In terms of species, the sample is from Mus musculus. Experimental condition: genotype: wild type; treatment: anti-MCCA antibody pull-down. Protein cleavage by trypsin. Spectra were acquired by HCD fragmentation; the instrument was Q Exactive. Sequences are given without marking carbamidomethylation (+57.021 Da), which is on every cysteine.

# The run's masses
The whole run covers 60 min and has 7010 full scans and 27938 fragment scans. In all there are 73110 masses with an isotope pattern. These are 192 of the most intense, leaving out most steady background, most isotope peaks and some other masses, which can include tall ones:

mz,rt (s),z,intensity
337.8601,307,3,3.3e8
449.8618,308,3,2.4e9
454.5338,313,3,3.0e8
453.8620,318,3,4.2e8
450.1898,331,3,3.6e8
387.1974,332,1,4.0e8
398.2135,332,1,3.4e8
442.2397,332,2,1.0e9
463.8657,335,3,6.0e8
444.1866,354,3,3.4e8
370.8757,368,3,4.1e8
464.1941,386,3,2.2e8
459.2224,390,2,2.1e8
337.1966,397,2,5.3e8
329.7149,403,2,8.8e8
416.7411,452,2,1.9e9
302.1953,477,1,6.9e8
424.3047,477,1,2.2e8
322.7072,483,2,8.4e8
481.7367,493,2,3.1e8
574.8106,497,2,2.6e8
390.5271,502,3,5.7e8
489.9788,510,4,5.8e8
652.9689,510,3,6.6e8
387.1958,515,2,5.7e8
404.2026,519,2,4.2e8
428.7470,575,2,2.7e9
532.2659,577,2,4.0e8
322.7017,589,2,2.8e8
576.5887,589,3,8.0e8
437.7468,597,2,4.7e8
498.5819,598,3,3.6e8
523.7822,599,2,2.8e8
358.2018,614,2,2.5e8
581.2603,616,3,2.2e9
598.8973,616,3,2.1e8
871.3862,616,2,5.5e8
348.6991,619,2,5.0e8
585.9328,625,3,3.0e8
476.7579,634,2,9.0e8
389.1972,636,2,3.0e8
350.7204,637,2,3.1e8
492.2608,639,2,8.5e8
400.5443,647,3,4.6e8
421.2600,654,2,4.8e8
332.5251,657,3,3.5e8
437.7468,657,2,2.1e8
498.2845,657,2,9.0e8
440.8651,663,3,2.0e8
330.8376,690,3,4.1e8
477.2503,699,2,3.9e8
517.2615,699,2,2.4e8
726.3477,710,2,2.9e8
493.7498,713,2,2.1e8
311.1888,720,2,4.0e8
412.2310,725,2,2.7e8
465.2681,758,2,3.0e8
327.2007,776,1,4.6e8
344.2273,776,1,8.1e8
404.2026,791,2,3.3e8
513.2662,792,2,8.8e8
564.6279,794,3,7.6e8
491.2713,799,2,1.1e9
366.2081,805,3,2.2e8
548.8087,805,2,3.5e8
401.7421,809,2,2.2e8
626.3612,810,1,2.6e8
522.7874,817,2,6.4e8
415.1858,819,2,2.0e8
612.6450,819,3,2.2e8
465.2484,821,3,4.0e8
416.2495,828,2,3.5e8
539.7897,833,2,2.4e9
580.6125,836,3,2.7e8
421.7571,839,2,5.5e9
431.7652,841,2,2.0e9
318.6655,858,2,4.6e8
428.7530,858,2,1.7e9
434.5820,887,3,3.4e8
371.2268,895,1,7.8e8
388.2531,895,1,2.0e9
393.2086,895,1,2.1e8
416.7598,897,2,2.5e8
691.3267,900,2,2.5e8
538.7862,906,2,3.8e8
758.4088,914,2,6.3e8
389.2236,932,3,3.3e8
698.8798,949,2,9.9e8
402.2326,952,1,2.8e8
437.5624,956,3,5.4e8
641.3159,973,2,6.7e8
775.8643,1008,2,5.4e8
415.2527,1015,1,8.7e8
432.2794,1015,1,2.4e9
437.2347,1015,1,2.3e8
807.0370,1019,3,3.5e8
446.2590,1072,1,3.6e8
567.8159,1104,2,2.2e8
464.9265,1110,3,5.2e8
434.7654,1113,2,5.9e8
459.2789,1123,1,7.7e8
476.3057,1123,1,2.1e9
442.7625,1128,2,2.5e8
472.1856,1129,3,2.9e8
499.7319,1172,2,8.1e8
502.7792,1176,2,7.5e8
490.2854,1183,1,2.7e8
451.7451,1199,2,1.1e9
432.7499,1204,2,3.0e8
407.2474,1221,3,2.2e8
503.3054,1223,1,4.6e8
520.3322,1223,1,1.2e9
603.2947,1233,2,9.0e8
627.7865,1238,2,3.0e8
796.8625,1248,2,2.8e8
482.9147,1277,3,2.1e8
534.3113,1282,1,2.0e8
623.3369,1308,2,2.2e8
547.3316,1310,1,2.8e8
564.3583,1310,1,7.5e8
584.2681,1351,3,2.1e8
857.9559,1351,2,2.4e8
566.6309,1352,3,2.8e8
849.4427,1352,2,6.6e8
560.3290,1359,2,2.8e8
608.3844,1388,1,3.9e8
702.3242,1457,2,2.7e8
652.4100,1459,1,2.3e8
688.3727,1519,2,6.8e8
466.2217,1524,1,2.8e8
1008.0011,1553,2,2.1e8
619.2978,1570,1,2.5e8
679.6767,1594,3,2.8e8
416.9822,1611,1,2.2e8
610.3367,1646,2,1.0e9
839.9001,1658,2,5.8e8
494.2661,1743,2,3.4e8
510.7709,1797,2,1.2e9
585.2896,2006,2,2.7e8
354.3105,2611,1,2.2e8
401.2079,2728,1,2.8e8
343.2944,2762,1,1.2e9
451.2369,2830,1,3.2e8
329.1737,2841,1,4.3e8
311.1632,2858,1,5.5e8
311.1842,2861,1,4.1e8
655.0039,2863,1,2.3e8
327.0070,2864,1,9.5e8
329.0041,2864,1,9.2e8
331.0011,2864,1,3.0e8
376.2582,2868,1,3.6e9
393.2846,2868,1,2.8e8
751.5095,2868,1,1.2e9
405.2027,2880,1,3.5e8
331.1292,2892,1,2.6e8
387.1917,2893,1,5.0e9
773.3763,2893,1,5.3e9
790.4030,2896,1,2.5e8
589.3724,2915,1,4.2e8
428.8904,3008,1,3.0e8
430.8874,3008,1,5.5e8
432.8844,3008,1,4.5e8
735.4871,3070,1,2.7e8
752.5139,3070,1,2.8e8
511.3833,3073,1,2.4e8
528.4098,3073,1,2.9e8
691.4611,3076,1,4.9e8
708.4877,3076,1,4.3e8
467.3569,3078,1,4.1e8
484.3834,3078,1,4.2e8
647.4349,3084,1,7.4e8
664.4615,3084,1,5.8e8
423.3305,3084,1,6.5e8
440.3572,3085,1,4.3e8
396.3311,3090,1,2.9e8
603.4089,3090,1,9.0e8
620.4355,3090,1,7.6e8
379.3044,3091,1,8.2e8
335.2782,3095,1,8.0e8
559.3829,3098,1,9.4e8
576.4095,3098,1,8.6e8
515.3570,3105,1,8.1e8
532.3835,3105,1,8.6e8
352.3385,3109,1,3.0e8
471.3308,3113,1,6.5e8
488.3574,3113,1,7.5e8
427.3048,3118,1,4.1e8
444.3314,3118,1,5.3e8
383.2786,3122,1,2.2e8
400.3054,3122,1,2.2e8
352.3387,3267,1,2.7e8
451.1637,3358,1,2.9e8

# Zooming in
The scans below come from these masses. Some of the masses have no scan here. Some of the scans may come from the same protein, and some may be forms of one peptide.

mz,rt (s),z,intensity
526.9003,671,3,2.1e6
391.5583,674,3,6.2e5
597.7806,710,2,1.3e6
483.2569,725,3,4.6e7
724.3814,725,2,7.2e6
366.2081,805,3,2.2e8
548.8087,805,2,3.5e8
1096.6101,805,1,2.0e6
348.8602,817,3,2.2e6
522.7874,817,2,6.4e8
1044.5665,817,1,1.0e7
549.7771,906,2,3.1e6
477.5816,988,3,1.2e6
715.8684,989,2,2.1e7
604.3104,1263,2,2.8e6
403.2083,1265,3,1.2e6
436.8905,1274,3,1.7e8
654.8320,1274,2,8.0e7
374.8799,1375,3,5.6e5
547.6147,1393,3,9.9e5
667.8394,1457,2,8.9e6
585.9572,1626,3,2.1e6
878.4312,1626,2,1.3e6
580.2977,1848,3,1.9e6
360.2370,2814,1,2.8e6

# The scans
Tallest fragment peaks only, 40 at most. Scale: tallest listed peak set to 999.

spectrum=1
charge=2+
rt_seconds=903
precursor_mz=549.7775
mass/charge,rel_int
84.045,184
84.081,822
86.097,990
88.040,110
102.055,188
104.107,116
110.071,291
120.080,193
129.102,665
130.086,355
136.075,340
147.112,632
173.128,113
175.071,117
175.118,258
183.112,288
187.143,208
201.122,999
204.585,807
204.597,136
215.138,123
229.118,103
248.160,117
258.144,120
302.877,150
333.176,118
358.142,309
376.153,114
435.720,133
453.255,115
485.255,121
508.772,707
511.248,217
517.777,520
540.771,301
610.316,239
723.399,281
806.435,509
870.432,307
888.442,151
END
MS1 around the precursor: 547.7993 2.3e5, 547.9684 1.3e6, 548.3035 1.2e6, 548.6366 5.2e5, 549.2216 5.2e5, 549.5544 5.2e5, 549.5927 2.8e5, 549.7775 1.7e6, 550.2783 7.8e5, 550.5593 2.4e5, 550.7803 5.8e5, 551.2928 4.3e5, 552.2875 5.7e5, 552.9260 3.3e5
Assignment: EVM[Oxidation]IVGVGEK with a sodium ion in place of a proton (+21.982 Da); the site is not settled (probable)
From: ATP synthase F(1) complex subunit gamma, mitochondrial (Atp5f1c, Q91VR2)
Interpreted peaks: 201.122 [a(2)], 86.097 [Imm-L/I], 84.081 [Imm-K-17], 129.102 [y(1)-18], 147.112 [y(1)], 517.777 [precursor-64^2], 806.435 [y(8)-64], 130.086 [y(1)-17], 358.142 [b(3)-18], 870.432 [y(8)], 540.771 [precursor-18^2], 723.399 [y(7)], 610.316 [y(6)], 511.248 [y(5)], 102.055 [a(1)], 84.045 [Imm-E-18], 888.442 [b(9)-64], 435.720 [y(8)^2], 485.255 [y(9)^2], 453.255 [y(9)-64^2], 376.153 [b(3)], 229.118 [b(2)]

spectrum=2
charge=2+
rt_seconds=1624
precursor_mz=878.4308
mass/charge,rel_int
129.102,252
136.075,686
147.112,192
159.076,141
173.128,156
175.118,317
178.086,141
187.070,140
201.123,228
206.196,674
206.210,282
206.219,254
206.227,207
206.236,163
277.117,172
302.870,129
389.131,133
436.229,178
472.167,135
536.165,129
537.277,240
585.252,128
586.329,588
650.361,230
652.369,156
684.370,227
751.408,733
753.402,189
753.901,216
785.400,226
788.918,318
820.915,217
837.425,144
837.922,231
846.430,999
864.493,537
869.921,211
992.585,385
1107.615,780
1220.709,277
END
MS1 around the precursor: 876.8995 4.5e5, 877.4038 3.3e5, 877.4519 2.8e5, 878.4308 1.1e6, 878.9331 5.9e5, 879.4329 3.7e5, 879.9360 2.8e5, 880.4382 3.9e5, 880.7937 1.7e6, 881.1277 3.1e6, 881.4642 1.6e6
Assignment: N[Deamidated]ASDM[Oxidation]IDKLTLTFNR (secure)
From: ATP synthase F(1) complex subunit gamma, mitochondrial (Atp5f1c, Q91VR2)
Interpreted peaks: 846.430 [precursor-64^2], 1107.615 [y(9)], 751.408 [y(6)], 864.493 [y(7)], 992.585 [y(8)], 788.918 [y(14)-64^2], 175.118 [y(1)], 537.277 [y(4)], 650.361 [y(5)], 684.370 [y(11)^2], 785.400 [y(13)^2], 820.915 [y(14)^2], 753.901 [y(13)-64^2 13C], 869.921 [precursor-17^2], 753.402 [y(13)-64^2], 436.229 [y(3)], 652.369 [y(11)-64^2], 159.076 [a(2)], 187.070 [b(2)], 472.167 [b(5)-64], 389.131 [b(4)], 536.165 [b(5)], 585.252 [b(6)-64]

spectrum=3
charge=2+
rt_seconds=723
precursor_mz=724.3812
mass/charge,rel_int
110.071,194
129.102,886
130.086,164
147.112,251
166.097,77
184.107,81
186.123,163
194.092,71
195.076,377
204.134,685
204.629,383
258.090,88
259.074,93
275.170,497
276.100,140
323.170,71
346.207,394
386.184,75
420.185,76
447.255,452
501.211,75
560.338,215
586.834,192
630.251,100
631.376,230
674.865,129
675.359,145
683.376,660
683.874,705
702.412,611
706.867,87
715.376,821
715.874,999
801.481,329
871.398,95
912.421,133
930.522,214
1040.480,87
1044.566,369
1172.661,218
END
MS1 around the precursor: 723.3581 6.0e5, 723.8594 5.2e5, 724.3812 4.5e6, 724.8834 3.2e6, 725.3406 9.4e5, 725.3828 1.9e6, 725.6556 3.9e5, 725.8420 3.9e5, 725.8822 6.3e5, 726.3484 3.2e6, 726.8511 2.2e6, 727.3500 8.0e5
Assignment: QM[Oxidation]KNEVAALTAAGK (secure)
From: ATP synthase F(1) complex subunit gamma, mitochondrial (Atp5f1c, Q91VR2)
Interpreted peaks: 715.874 [precursor-17^2], 129.102 [y(1)-18], 715.376 [precursor-18^2], 204.134 [y(2)], 702.412 [y(8)], 275.170 [y(3)], 447.255 [y(5)], 346.207 [y(4)], 1044.566 [y(11)], 801.481 [y(9)], 147.112 [y(1)], 631.376 [y(7)], 1172.661 [y(12)], 560.338 [y(6)], 930.522 [y(10)], 586.834 [y(12)^2], 130.086 [y(1)-17], 186.123 [y(2)-18], 276.100 [b(2)], 630.251 [b(5)-17], 871.398 [b(8)-17], 259.074 [b(2)-17], 258.090 [b(2)-18], 501.211 [b(4)-17], 386.184 [b(3)-18]

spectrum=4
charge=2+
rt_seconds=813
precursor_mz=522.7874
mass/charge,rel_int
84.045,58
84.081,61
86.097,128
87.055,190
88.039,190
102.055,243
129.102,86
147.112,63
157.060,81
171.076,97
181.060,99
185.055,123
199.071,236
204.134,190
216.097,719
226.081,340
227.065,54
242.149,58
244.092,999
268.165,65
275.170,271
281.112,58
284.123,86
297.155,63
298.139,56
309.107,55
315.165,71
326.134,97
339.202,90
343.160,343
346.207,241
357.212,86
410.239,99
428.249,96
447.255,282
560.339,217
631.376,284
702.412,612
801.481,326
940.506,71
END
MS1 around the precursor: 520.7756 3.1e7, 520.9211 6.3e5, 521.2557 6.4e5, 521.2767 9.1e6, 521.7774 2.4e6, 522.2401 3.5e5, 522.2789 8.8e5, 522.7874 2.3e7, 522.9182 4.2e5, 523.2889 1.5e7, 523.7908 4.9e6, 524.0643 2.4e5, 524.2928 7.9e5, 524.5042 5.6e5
Against scan 3, this peptide measures about 403.19 Da lighter. The peaks in common include that scan's y(2), y(3), y(4), y(5), y(6), y(7), y(8) and y(9).
Assignment: NEVAALTAAGK (secure)
From: ATP synthase F(1) complex subunit gamma, mitochondrial (Atp5f1c, Q91VR2)
Interpreted peaks: 244.092 [b(2)], 216.097 [a(2)], 702.412 [y(8)], 343.160 [b(3)], 226.081 [b(2)-18], 801.481 [y(9)], 631.376 [y(7)], 447.255 [y(5)], 275.170 [y(3)], 102.055 [Imm-E], 346.207 [y(4)], 560.339 [y(6)], 204.134 [y(2)], 87.055 [a(1)], 86.097 [Imm-L/I], 326.134 [b(3)-17], 357.212 [int. AALT], 129.102 [y(1)-18], 315.165 [a(3)], 147.112 [y(1)], 84.081 [Imm-K-17], 84.045 [Imm-E-18], 242.149 [int. VAA], 227.065 [b(2)-17]

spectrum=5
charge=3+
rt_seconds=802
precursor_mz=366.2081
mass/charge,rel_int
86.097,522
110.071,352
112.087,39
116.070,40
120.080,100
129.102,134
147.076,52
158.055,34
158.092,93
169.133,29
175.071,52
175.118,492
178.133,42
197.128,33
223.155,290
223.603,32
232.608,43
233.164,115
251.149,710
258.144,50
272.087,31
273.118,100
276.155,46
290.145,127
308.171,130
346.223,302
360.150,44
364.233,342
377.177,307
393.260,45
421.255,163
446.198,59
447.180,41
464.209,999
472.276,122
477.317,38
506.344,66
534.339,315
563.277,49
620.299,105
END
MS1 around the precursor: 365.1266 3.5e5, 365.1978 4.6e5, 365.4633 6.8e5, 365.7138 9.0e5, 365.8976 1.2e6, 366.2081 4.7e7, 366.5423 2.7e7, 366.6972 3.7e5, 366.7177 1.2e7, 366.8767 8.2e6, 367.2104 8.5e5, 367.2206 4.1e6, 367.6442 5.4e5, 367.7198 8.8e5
Assignment: HLIIGVSSDR (secure)
From: ATP synthase F(1) complex subunit gamma, mitochondrial (Atp5f1c, Q91VR2)
Interpreted peaks: 464.209 [y(4)], 251.149 [b(2)], 86.097 [Imm-L/I], 175.118 [y(1)], 110.071 [Imm-H], 364.233 [b(3)], 534.339 [b(5)], 377.177 [y(3)], 346.223 [b(3)-18], 223.155 [a(2)], 290.145 [y(2)], 620.299 [y(6)], 273.118 [y(2)-17], 158.092 [y(1)-17], 506.344 [a(5)], 446.198 [y(4)-18], 147.076 [int. SS-28], 175.071 [int. SS], 563.277 [y(5)], 360.150 [y(3)-17], 232.608 [y(4)^2], 447.180 [y(4)-17], 112.087 [Imm-R-17], 477.317 [b(4)], 223.603 [y(4)-18^2]

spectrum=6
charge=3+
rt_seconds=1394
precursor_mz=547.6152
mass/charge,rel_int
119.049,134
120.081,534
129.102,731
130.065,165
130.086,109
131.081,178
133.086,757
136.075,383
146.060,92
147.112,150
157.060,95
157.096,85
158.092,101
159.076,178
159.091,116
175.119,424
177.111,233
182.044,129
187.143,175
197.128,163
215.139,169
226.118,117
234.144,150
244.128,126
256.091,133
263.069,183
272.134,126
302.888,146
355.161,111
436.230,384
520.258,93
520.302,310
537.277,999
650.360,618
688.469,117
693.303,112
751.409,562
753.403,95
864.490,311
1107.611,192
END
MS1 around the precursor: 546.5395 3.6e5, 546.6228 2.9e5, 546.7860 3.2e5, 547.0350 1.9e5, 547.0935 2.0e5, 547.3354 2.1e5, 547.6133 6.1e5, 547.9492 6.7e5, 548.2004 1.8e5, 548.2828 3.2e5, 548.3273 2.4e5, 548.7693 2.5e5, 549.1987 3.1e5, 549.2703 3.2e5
Against scan 2, the neutral mass is about 115.02 Da lighter. Shared peaks include that scan's y(1), y(3), y(4), y(5), y(6), y(7) and y(9).
Assignment: ASDM[Oxidation]IDKLTLTFNR (secure)
From: ATP synthase F(1) complex subunit gamma, mitochondrial (Atp5f1c, Q91VR2)
Interpreted peaks: 537.277 [y(4)], 650.360 [y(5)], 751.409 [y(6)], 120.081 [Imm-F], 175.119 [y(1)], 436.230 [y(3)], 864.490 [y(7)], 1107.611 [y(9)], 263.069 [int. DM[Oxidation]], 131.081 [a(2)], 159.076 [b(2)], 187.143 [int. LT-28], 215.139 [int. LT], 197.128 [int. LT-18], 256.091 [b(3)-18], 272.134 [y(2)-17], 244.128 [int. DK], 158.092 [y(1)-17]

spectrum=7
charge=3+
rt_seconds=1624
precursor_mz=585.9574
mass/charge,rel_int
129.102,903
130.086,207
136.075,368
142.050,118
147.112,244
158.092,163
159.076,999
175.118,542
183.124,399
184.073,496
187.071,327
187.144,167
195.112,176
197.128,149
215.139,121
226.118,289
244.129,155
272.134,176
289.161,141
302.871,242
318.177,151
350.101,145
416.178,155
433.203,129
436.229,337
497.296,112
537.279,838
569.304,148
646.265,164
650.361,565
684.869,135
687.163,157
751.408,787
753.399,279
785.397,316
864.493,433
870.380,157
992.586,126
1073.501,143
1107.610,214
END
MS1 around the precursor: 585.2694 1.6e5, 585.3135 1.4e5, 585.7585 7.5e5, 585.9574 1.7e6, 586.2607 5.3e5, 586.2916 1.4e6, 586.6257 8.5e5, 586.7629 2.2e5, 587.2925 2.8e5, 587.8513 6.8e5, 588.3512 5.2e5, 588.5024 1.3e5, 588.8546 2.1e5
Same neutral mass as scan 2, in a different charge state and at about the same time. Recurring here: that scan's y(3), y(4), y(5), y(6), y(7), y(8), y(9) and y(13)^2.
Assignment: N[Deamidated]ASDM[Oxidation]IDKLTLTFNR (probable)
From: ATP synthase F(1) complex subunit gamma, mitochondrial (Atp5f1c, Q91VR2)
Interpreted peaks: 159.076 [a(2)], 537.279 [y(4)], 751.408 [y(6)], 650.361 [y(5)], 175.118 [y(1)], 864.493 [y(7)], 436.229 [y(3)], 187.071 [b(2)], 785.397 [y(13)^2], 753.399 [y(13)-64^2], 1107.610 [y(9)], 272.134 [y(2)-17], 187.144 [int. LT-28], 158.092 [y(1)-17], 244.129 [int. DK], 197.128 [int. LT-18], 350.101 [int. SDM[Oxidation]], 289.161 [y(2)], 992.586 [y(8)], 215.139 [int. LT]

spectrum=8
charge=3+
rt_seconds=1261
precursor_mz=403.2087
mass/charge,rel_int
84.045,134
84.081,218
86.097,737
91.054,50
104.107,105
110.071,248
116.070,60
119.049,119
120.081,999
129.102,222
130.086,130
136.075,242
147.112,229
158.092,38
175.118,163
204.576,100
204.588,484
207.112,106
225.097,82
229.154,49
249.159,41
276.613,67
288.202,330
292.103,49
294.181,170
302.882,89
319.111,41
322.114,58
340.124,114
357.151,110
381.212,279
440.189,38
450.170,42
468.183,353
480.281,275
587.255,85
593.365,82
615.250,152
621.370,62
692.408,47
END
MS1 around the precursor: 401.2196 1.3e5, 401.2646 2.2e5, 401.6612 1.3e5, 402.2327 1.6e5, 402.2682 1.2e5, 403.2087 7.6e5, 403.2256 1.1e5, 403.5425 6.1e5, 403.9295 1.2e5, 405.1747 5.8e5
Assignment: HSDQFLVSFK (secure)
From: ATP synthase F(1) complex subunit gamma, mitochondrial (Atp5f1c, Q91VR2)
Interpreted peaks: 120.081 [Imm-F], 86.097 [Imm-L/I], 468.183 [b(4)], 381.212 [y(3)], 480.281 [y(4)], 110.071 [Imm-H], 147.112 [y(1)], 129.102 [y(1)-18], 84.081 [Imm-K-17], 294.181 [y(2)], 615.250 [b(5)], 84.045 [Imm-Q-17], 130.086 [y(1)-17], 340.124 [b(3)], 587.255 [a(5)], 225.097 [b(2)], 593.365 [y(5)], 322.114 [b(3)-18], 450.170 [b(4)-18], 440.189 [a(4)]

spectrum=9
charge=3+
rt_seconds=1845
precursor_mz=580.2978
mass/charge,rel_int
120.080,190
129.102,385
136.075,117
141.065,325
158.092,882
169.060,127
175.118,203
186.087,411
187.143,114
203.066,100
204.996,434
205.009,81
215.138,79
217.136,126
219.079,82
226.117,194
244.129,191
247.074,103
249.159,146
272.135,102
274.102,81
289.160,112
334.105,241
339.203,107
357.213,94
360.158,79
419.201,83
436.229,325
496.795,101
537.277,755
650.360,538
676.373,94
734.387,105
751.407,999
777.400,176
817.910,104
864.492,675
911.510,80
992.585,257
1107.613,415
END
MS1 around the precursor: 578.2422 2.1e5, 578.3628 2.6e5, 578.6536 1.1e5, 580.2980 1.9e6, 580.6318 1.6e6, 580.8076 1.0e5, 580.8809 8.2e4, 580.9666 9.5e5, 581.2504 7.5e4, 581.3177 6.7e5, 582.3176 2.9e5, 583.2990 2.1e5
Compared with scan 2, this peptide measures about 16.98 Da lighter. The peaks in common include scan 2's y(1), y(3), y(4), y(5), y(6), y(7), y(8) and y(9).
Assignment: NASDMIDKLTLTFNR (secure)
From: ATP synthase F(1) complex subunit gamma, mitochondrial (Atp5f1c, Q91VR2)
Interpreted peaks: 751.407 [y(6)], 158.092 [a(2)], 537.277 [y(4)], 864.492 [y(7)], 650.360 [y(5)], 1107.613 [y(9)], 186.087 [b(2)], 436.229 [y(3)], 992.585 [y(8)], 334.105 [int. SDM], 175.118 [y(1)], 244.129 [int. DK], 120.080 [Imm-F], 777.400 [y(13)^2], 169.060 [b(2)-17], 187.143 [int. LT-28], 289.160 [y(2)], 734.387 [y(6)-17], 247.074 [int. DM], 272.135 [y(2)-17], 496.795 [y(8)^2], 203.066 [int. SD], 676.373 [y(11)^2], 357.213 [int. IDK], 419.201 [y(3)-17], 219.079 [int. DM-28], 274.102 [int. ASD], 215.138 [int. LT], 360.158 [int. DMI]

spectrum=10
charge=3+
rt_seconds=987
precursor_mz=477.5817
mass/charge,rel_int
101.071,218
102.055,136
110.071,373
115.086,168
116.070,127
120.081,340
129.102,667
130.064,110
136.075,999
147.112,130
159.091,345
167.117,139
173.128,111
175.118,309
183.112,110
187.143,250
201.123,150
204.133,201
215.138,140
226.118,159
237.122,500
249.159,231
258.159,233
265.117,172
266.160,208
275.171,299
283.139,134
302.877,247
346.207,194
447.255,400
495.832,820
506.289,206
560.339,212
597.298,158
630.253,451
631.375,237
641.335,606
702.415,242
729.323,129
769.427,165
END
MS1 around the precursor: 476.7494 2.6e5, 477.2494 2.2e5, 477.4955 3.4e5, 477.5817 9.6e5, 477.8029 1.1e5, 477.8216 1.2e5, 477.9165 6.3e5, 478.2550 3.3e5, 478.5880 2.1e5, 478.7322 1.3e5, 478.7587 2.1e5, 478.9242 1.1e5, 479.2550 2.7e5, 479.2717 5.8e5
Relative to scan 3, this peptide measures about 17.02 Da lighter. The peaks in common include scan 3's y(1), y(2), y(3), y(4), y(5), y(6), y(7) and y(8).
Assignment: [Gln->pyro-Glu]-QM[Oxidation]KNEVAALTAAGK (secure)
From: ATP synthase F(1) complex subunit gamma, mitochondrial (Atp5f1c, Q91VR2)
Interpreted peaks: 129.102 [y(1)-18], 630.253 [b(5)], 447.255 [y(5)], 275.171 [y(3)], 702.415 [y(8)], 631.375 [y(7)], 101.071 [Imm-Q], 560.339 [y(6)], 204.133 [y(2)], 346.207 [y(4)], 102.055 [Imm-E], 147.112 [y(1)], 729.323 [b(6)]

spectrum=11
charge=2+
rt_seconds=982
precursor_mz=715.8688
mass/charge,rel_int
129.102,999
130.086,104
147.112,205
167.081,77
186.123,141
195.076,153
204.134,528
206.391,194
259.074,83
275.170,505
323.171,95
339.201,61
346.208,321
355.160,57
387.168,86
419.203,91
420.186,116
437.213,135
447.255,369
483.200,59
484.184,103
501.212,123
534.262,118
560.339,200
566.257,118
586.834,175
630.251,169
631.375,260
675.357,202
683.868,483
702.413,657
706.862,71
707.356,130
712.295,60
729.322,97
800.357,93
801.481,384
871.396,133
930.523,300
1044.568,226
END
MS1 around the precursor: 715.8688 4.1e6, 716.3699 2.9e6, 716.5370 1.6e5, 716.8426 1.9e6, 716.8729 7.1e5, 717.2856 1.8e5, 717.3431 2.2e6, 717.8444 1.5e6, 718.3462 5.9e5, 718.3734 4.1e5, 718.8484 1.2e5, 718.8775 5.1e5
The same neutral mass as scan 10, at another charge and at about the same time. Recurring here: scan 10's y(1), y(2), y(3), y(4), y(5), y(6), y(7) and y(8).
Assignment: [Gln->pyro-Glu]-QM[Oxidation]KNEVAALTAAGK (secure)
From: ATP synthase F(1) complex subunit gamma, mitochondrial (Atp5f1c, Q91VR2)
Interpreted peaks: 129.102 [y(1)-18], 702.413 [y(8)], 204.134 [y(2)], 275.170 [y(3)], 683.868 [precursor-64^2], 801.481 [y(9)], 447.255 [y(5)], 346.208 [y(4)], 930.523 [y(10)], 631.375 [y(7)], 1044.568 [y(11)], 147.112 [y(1)], 560.339 [y(6)], 586.834 [y(12)^2], 630.251 [b(5)], 195.076 [b(2)-64], 186.123 [y(2)-18], 437.213 [b(4)-64], 871.396 [b(8)], 707.356 [precursor-17^2], 501.212 [b(4)], 534.262 [b(10)-18^2], 566.257 [b(5)-64], 130.086 [y(1)-17], 484.184 [b(4)-17], 729.322 [b(6)], 323.171 [b(3)-64], 800.357 [b(7)], 387.168 [b(3)], 259.074 [b(2)], 706.862 [precursor-18^2], 712.295 [b(6)-17], 483.200 [b(4)-18]

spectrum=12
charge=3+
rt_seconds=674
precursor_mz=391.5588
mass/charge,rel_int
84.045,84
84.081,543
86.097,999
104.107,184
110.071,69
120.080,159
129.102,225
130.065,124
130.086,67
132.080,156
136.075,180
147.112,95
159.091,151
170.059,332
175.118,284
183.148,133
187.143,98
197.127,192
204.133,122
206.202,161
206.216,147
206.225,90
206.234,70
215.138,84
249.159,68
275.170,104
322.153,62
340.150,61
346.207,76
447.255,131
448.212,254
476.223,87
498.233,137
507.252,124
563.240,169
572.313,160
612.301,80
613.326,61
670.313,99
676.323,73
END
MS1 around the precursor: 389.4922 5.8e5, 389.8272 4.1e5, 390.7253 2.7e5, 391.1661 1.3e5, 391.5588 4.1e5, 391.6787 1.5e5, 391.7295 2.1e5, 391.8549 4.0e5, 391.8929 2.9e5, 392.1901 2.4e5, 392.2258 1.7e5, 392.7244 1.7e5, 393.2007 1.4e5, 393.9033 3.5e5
Relative to scan 4, this peptide measures about 128.09 Da heavier. Recurring here: scan 4's y(1), y(2), y(3), y(4) and y(5).
Assignment: KNEVAALTAAGK (secure)
From: ATP synthase F(1) complex subunit gamma, mitochondrial (Atp5f1c, Q91VR2)
Interpreted peaks: 86.097 [Imm-L/I], 84.081 [Imm-K-17], 129.102 [y(1)-18], 447.255 [y(5)], 204.133 [y(2)], 275.170 [y(3)], 147.112 [y(1)], 84.045 [Imm-E-18], 346.207 [y(4)], 130.086 [y(1)-17], 613.326 [b(6)]

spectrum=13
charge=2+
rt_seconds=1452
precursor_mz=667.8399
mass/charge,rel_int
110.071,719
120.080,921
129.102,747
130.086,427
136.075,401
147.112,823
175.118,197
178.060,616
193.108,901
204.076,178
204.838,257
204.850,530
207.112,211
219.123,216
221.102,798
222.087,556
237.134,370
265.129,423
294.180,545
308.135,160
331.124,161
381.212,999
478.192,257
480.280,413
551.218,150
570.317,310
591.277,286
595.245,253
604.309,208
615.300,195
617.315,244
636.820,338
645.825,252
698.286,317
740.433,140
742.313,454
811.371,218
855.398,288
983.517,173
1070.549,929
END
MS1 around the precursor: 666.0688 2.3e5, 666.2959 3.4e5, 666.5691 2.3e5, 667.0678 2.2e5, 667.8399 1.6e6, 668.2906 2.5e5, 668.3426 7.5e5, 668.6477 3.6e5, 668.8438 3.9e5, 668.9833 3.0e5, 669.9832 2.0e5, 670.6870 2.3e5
Compared with scan 8, this peptide measures about 127.06 Da heavier. The peaks in common include scan 8's y(1), y(2), y(3) and y(4). Moved by the same mass: that scan's b(4) to 595.245 (b(5) here), b(5) to 742.313 (b(6) here).
Assignment: [Delta:H(2)C(2)]-THSDQFLVSFK (favoured)
From: ATP synthase F(1) complex subunit gamma, mitochondrial (Atp5f1c, Q91VR2), if the peptide is right
Interpreted peaks: 381.212 [y(3)], 1070.549 [y(9)], 120.080 [Imm-F], 147.112 [y(1)], 129.102 [y(1)-18], 110.071 [Imm-H], 294.180 [y(2)], 742.313 [b(6)], 130.086 [y(1)-17], 265.129 [b(2)], 480.280 [y(4)], 237.134 [a(2)], 855.398 [b(7)], 478.192 [int. SDQF], 595.245 [b(5)], 604.309 [y(10)^2], 983.517 [y(8)], 331.124 [int. SDQ], 740.433 [y(6)]

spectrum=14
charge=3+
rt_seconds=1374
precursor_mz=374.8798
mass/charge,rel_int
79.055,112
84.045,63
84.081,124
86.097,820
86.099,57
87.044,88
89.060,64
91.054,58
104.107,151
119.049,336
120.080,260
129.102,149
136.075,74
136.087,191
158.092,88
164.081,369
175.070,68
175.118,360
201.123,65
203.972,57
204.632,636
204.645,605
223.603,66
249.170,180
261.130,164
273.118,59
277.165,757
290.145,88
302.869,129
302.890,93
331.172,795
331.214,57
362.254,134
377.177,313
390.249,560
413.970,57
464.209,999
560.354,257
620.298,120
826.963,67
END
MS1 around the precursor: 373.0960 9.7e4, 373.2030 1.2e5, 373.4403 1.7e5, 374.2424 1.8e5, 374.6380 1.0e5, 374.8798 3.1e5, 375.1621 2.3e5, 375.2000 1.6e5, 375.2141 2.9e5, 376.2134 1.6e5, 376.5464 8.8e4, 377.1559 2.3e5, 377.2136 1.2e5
Relative to scan 5, this peptide measures about 26.02 Da heavier. Shared peaks include scan 5's y(1), y(2), y(3), y(4) and y(6). Shifted by that mass: scan 5's b(2) to 277.165, b(3) to 390.249, b(5) to 560.354.
Assignment: [Delta:H(2)C(2)]-HLIIGVSSDR (probable)
From: ATP synthase F(1) complex subunit gamma, mitochondrial (Atp5f1c, Q91VR2)
Interpreted peaks: 464.209 [y(4)], 86.097 [Imm-L/I], 277.165 [b(2)], 390.249 [b(3)], 164.081 [b(1)], 175.118 [y(1)], 377.177 [y(3)], 560.354 [b(5)], 136.087 [a(1)], 249.170 [a(2)], 362.254 [a(3)], 620.298 [y(6)], 290.145 [y(2)], 158.092 [y(1)-17], 175.070 [int. SS], 223.603 [y(4)-18^2], 273.118 [y(2)-17]

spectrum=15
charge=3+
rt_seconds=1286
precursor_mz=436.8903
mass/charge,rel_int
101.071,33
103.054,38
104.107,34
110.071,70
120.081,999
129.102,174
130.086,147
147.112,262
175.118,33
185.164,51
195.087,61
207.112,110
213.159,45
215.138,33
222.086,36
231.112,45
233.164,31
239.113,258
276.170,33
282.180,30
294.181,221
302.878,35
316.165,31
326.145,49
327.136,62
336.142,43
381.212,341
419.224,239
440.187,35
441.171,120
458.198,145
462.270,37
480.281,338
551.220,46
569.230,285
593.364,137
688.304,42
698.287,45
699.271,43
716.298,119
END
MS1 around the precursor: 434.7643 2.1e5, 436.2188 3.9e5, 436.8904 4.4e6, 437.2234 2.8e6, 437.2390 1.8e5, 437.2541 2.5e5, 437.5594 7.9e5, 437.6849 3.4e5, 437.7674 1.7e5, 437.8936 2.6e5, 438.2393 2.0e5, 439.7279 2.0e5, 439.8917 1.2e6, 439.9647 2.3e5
Against scan 8, the neutral mass is about 101.04 Da heavier. Shared peaks include that scan's y(1), y(2), y(3), y(4) and y(5). Shifted by that mass: scan 8's b(2) to 326.145 (b(3) here), b(3) to 441.171 (b(4) here), b(4) to 569.230 (b(5) here), b(5) to 716.298 (b(6) here).
Assignment: THSDQFLVSFK (secure)
From: ATP synthase F(1) complex subunit gamma, mitochondrial (Atp5f1c, Q91VR2)
Interpreted peaks: 120.081 [Imm-F], 381.212 [y(3)], 480.281 [y(4)], 569.230 [b(5)], 147.112 [y(1)], 239.113 [b(2)], 294.181 [y(2)], 129.102 [y(1)-18], 130.086 [y(1)-17], 593.364 [y(5)], 441.171 [b(4)], 716.298 [b(6)], 110.071 [Imm-H], 185.164 [int. LV-28], 326.145 [b(3)], 551.220 [b(5)-18], 213.159 [int. LV], 698.287 [b(6)-18], 699.271 [b(6)-17], 688.304 [a(6)], 462.270 [y(4)-18], 101.071 [Imm-Q], 276.170 [y(2)-18]

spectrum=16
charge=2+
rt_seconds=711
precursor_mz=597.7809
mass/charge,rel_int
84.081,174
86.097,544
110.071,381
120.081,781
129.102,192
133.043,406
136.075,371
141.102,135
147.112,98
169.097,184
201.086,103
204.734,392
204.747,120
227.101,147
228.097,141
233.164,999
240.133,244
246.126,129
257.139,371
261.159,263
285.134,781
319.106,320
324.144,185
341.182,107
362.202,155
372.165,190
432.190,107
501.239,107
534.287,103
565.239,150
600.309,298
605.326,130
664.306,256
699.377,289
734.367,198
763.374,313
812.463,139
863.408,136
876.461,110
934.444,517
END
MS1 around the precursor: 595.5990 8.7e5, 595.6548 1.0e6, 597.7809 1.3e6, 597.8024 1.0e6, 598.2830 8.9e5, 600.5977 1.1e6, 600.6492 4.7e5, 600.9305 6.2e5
Assignment: TGCLVVEM[Oxidation]GGR (probable)
From: Large ribosomal subunit protein uL16m (Mrpl16, Q99N93)
Interpreted peaks: 86.097 [Imm-L/I], 133.043 [Imm-C(cam)], 319.106 [b(3)], 763.374 [y(7)], 600.309 [y(6)-64], 699.377 [y(7)-64], 664.306 [y(6)], 324.144 [y(6)-17^2], 565.239 [y(5)], 812.463 [y(8)-64], 876.461 [y(8)], 501.239 [y(5)-64], 432.190 [b(4)]

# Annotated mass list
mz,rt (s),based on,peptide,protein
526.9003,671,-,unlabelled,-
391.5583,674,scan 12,KNEVAALTAAGK,Atp5f1c
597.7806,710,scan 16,TGCLVVEM[Oxidation]GGR,Mrpl16
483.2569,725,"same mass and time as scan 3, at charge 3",QM[Oxidation]KNEVAALTAAGK,Atp5f1c
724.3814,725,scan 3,QM[Oxidation]KNEVAALTAAGK,Atp5f1c
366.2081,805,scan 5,HLIIGVSSDR,Atp5f1c
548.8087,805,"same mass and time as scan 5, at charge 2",HLIIGVSSDR,Atp5f1c
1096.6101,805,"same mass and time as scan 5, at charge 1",HLIIGVSSDR,Atp5f1c
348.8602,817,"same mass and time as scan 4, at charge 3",NEVAALTAAGK,Atp5f1c
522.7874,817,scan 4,NEVAALTAAGK,Atp5f1c
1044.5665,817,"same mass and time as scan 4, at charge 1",NEVAALTAAGK,Atp5f1c
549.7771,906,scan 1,"EVM[Oxidation]IVGVGEK and a sodium ion in place of a proton (+21.982 Da), position not fixed by the fragments",Atp5f1c
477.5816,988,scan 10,[Gln->pyro-Glu]-QM[Oxidation]KNEVAALTAAGK,Atp5f1c
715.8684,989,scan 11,[Gln->pyro-Glu]-QM[Oxidation]KNEVAALTAAGK,Atp5f1c
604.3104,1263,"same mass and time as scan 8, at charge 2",HSDQFLVSFK,Atp5f1c
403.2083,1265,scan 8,HSDQFLVSFK,Atp5f1c
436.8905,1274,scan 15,THSDQFLVSFK,Atp5f1c
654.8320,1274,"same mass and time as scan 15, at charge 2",THSDQFLVSFK,Atp5f1c
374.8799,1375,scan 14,[Delta:H(2)C(2)]-HLIIGVSSDR,Atp5f1c
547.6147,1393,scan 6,ASDM[Oxidation]IDKLTLTFNR,Atp5f1c
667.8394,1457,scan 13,[Delta:H(2)C(2)]-THSDQFLVSFK (uncertain),"Atp5f1c, if the peptide is right"
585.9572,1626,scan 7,N[Deamidated]ASDM[Oxidation]IDKLTLTFNR,Atp5f1c
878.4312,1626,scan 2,N[Deamidated]ASDM[Oxidation]IDKLTLTFNR,Atp5f1c
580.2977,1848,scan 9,NASDMIDKLTLTFNR,Atp5f1c
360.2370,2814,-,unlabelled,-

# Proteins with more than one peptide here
- Scans 1, 2, 3, 4, 5, 6, 7, 8, 9, 10, 11, 12, 14 and 15: 9 peptides of ATP synthase F(1) complex subunit gamma, mitochondrial (Atp5f1c, Q91VR2). These scans cover residues 91-100, 113-136, 144-154 and 263-277 of its 298 residues. Scan 13 may belong here too.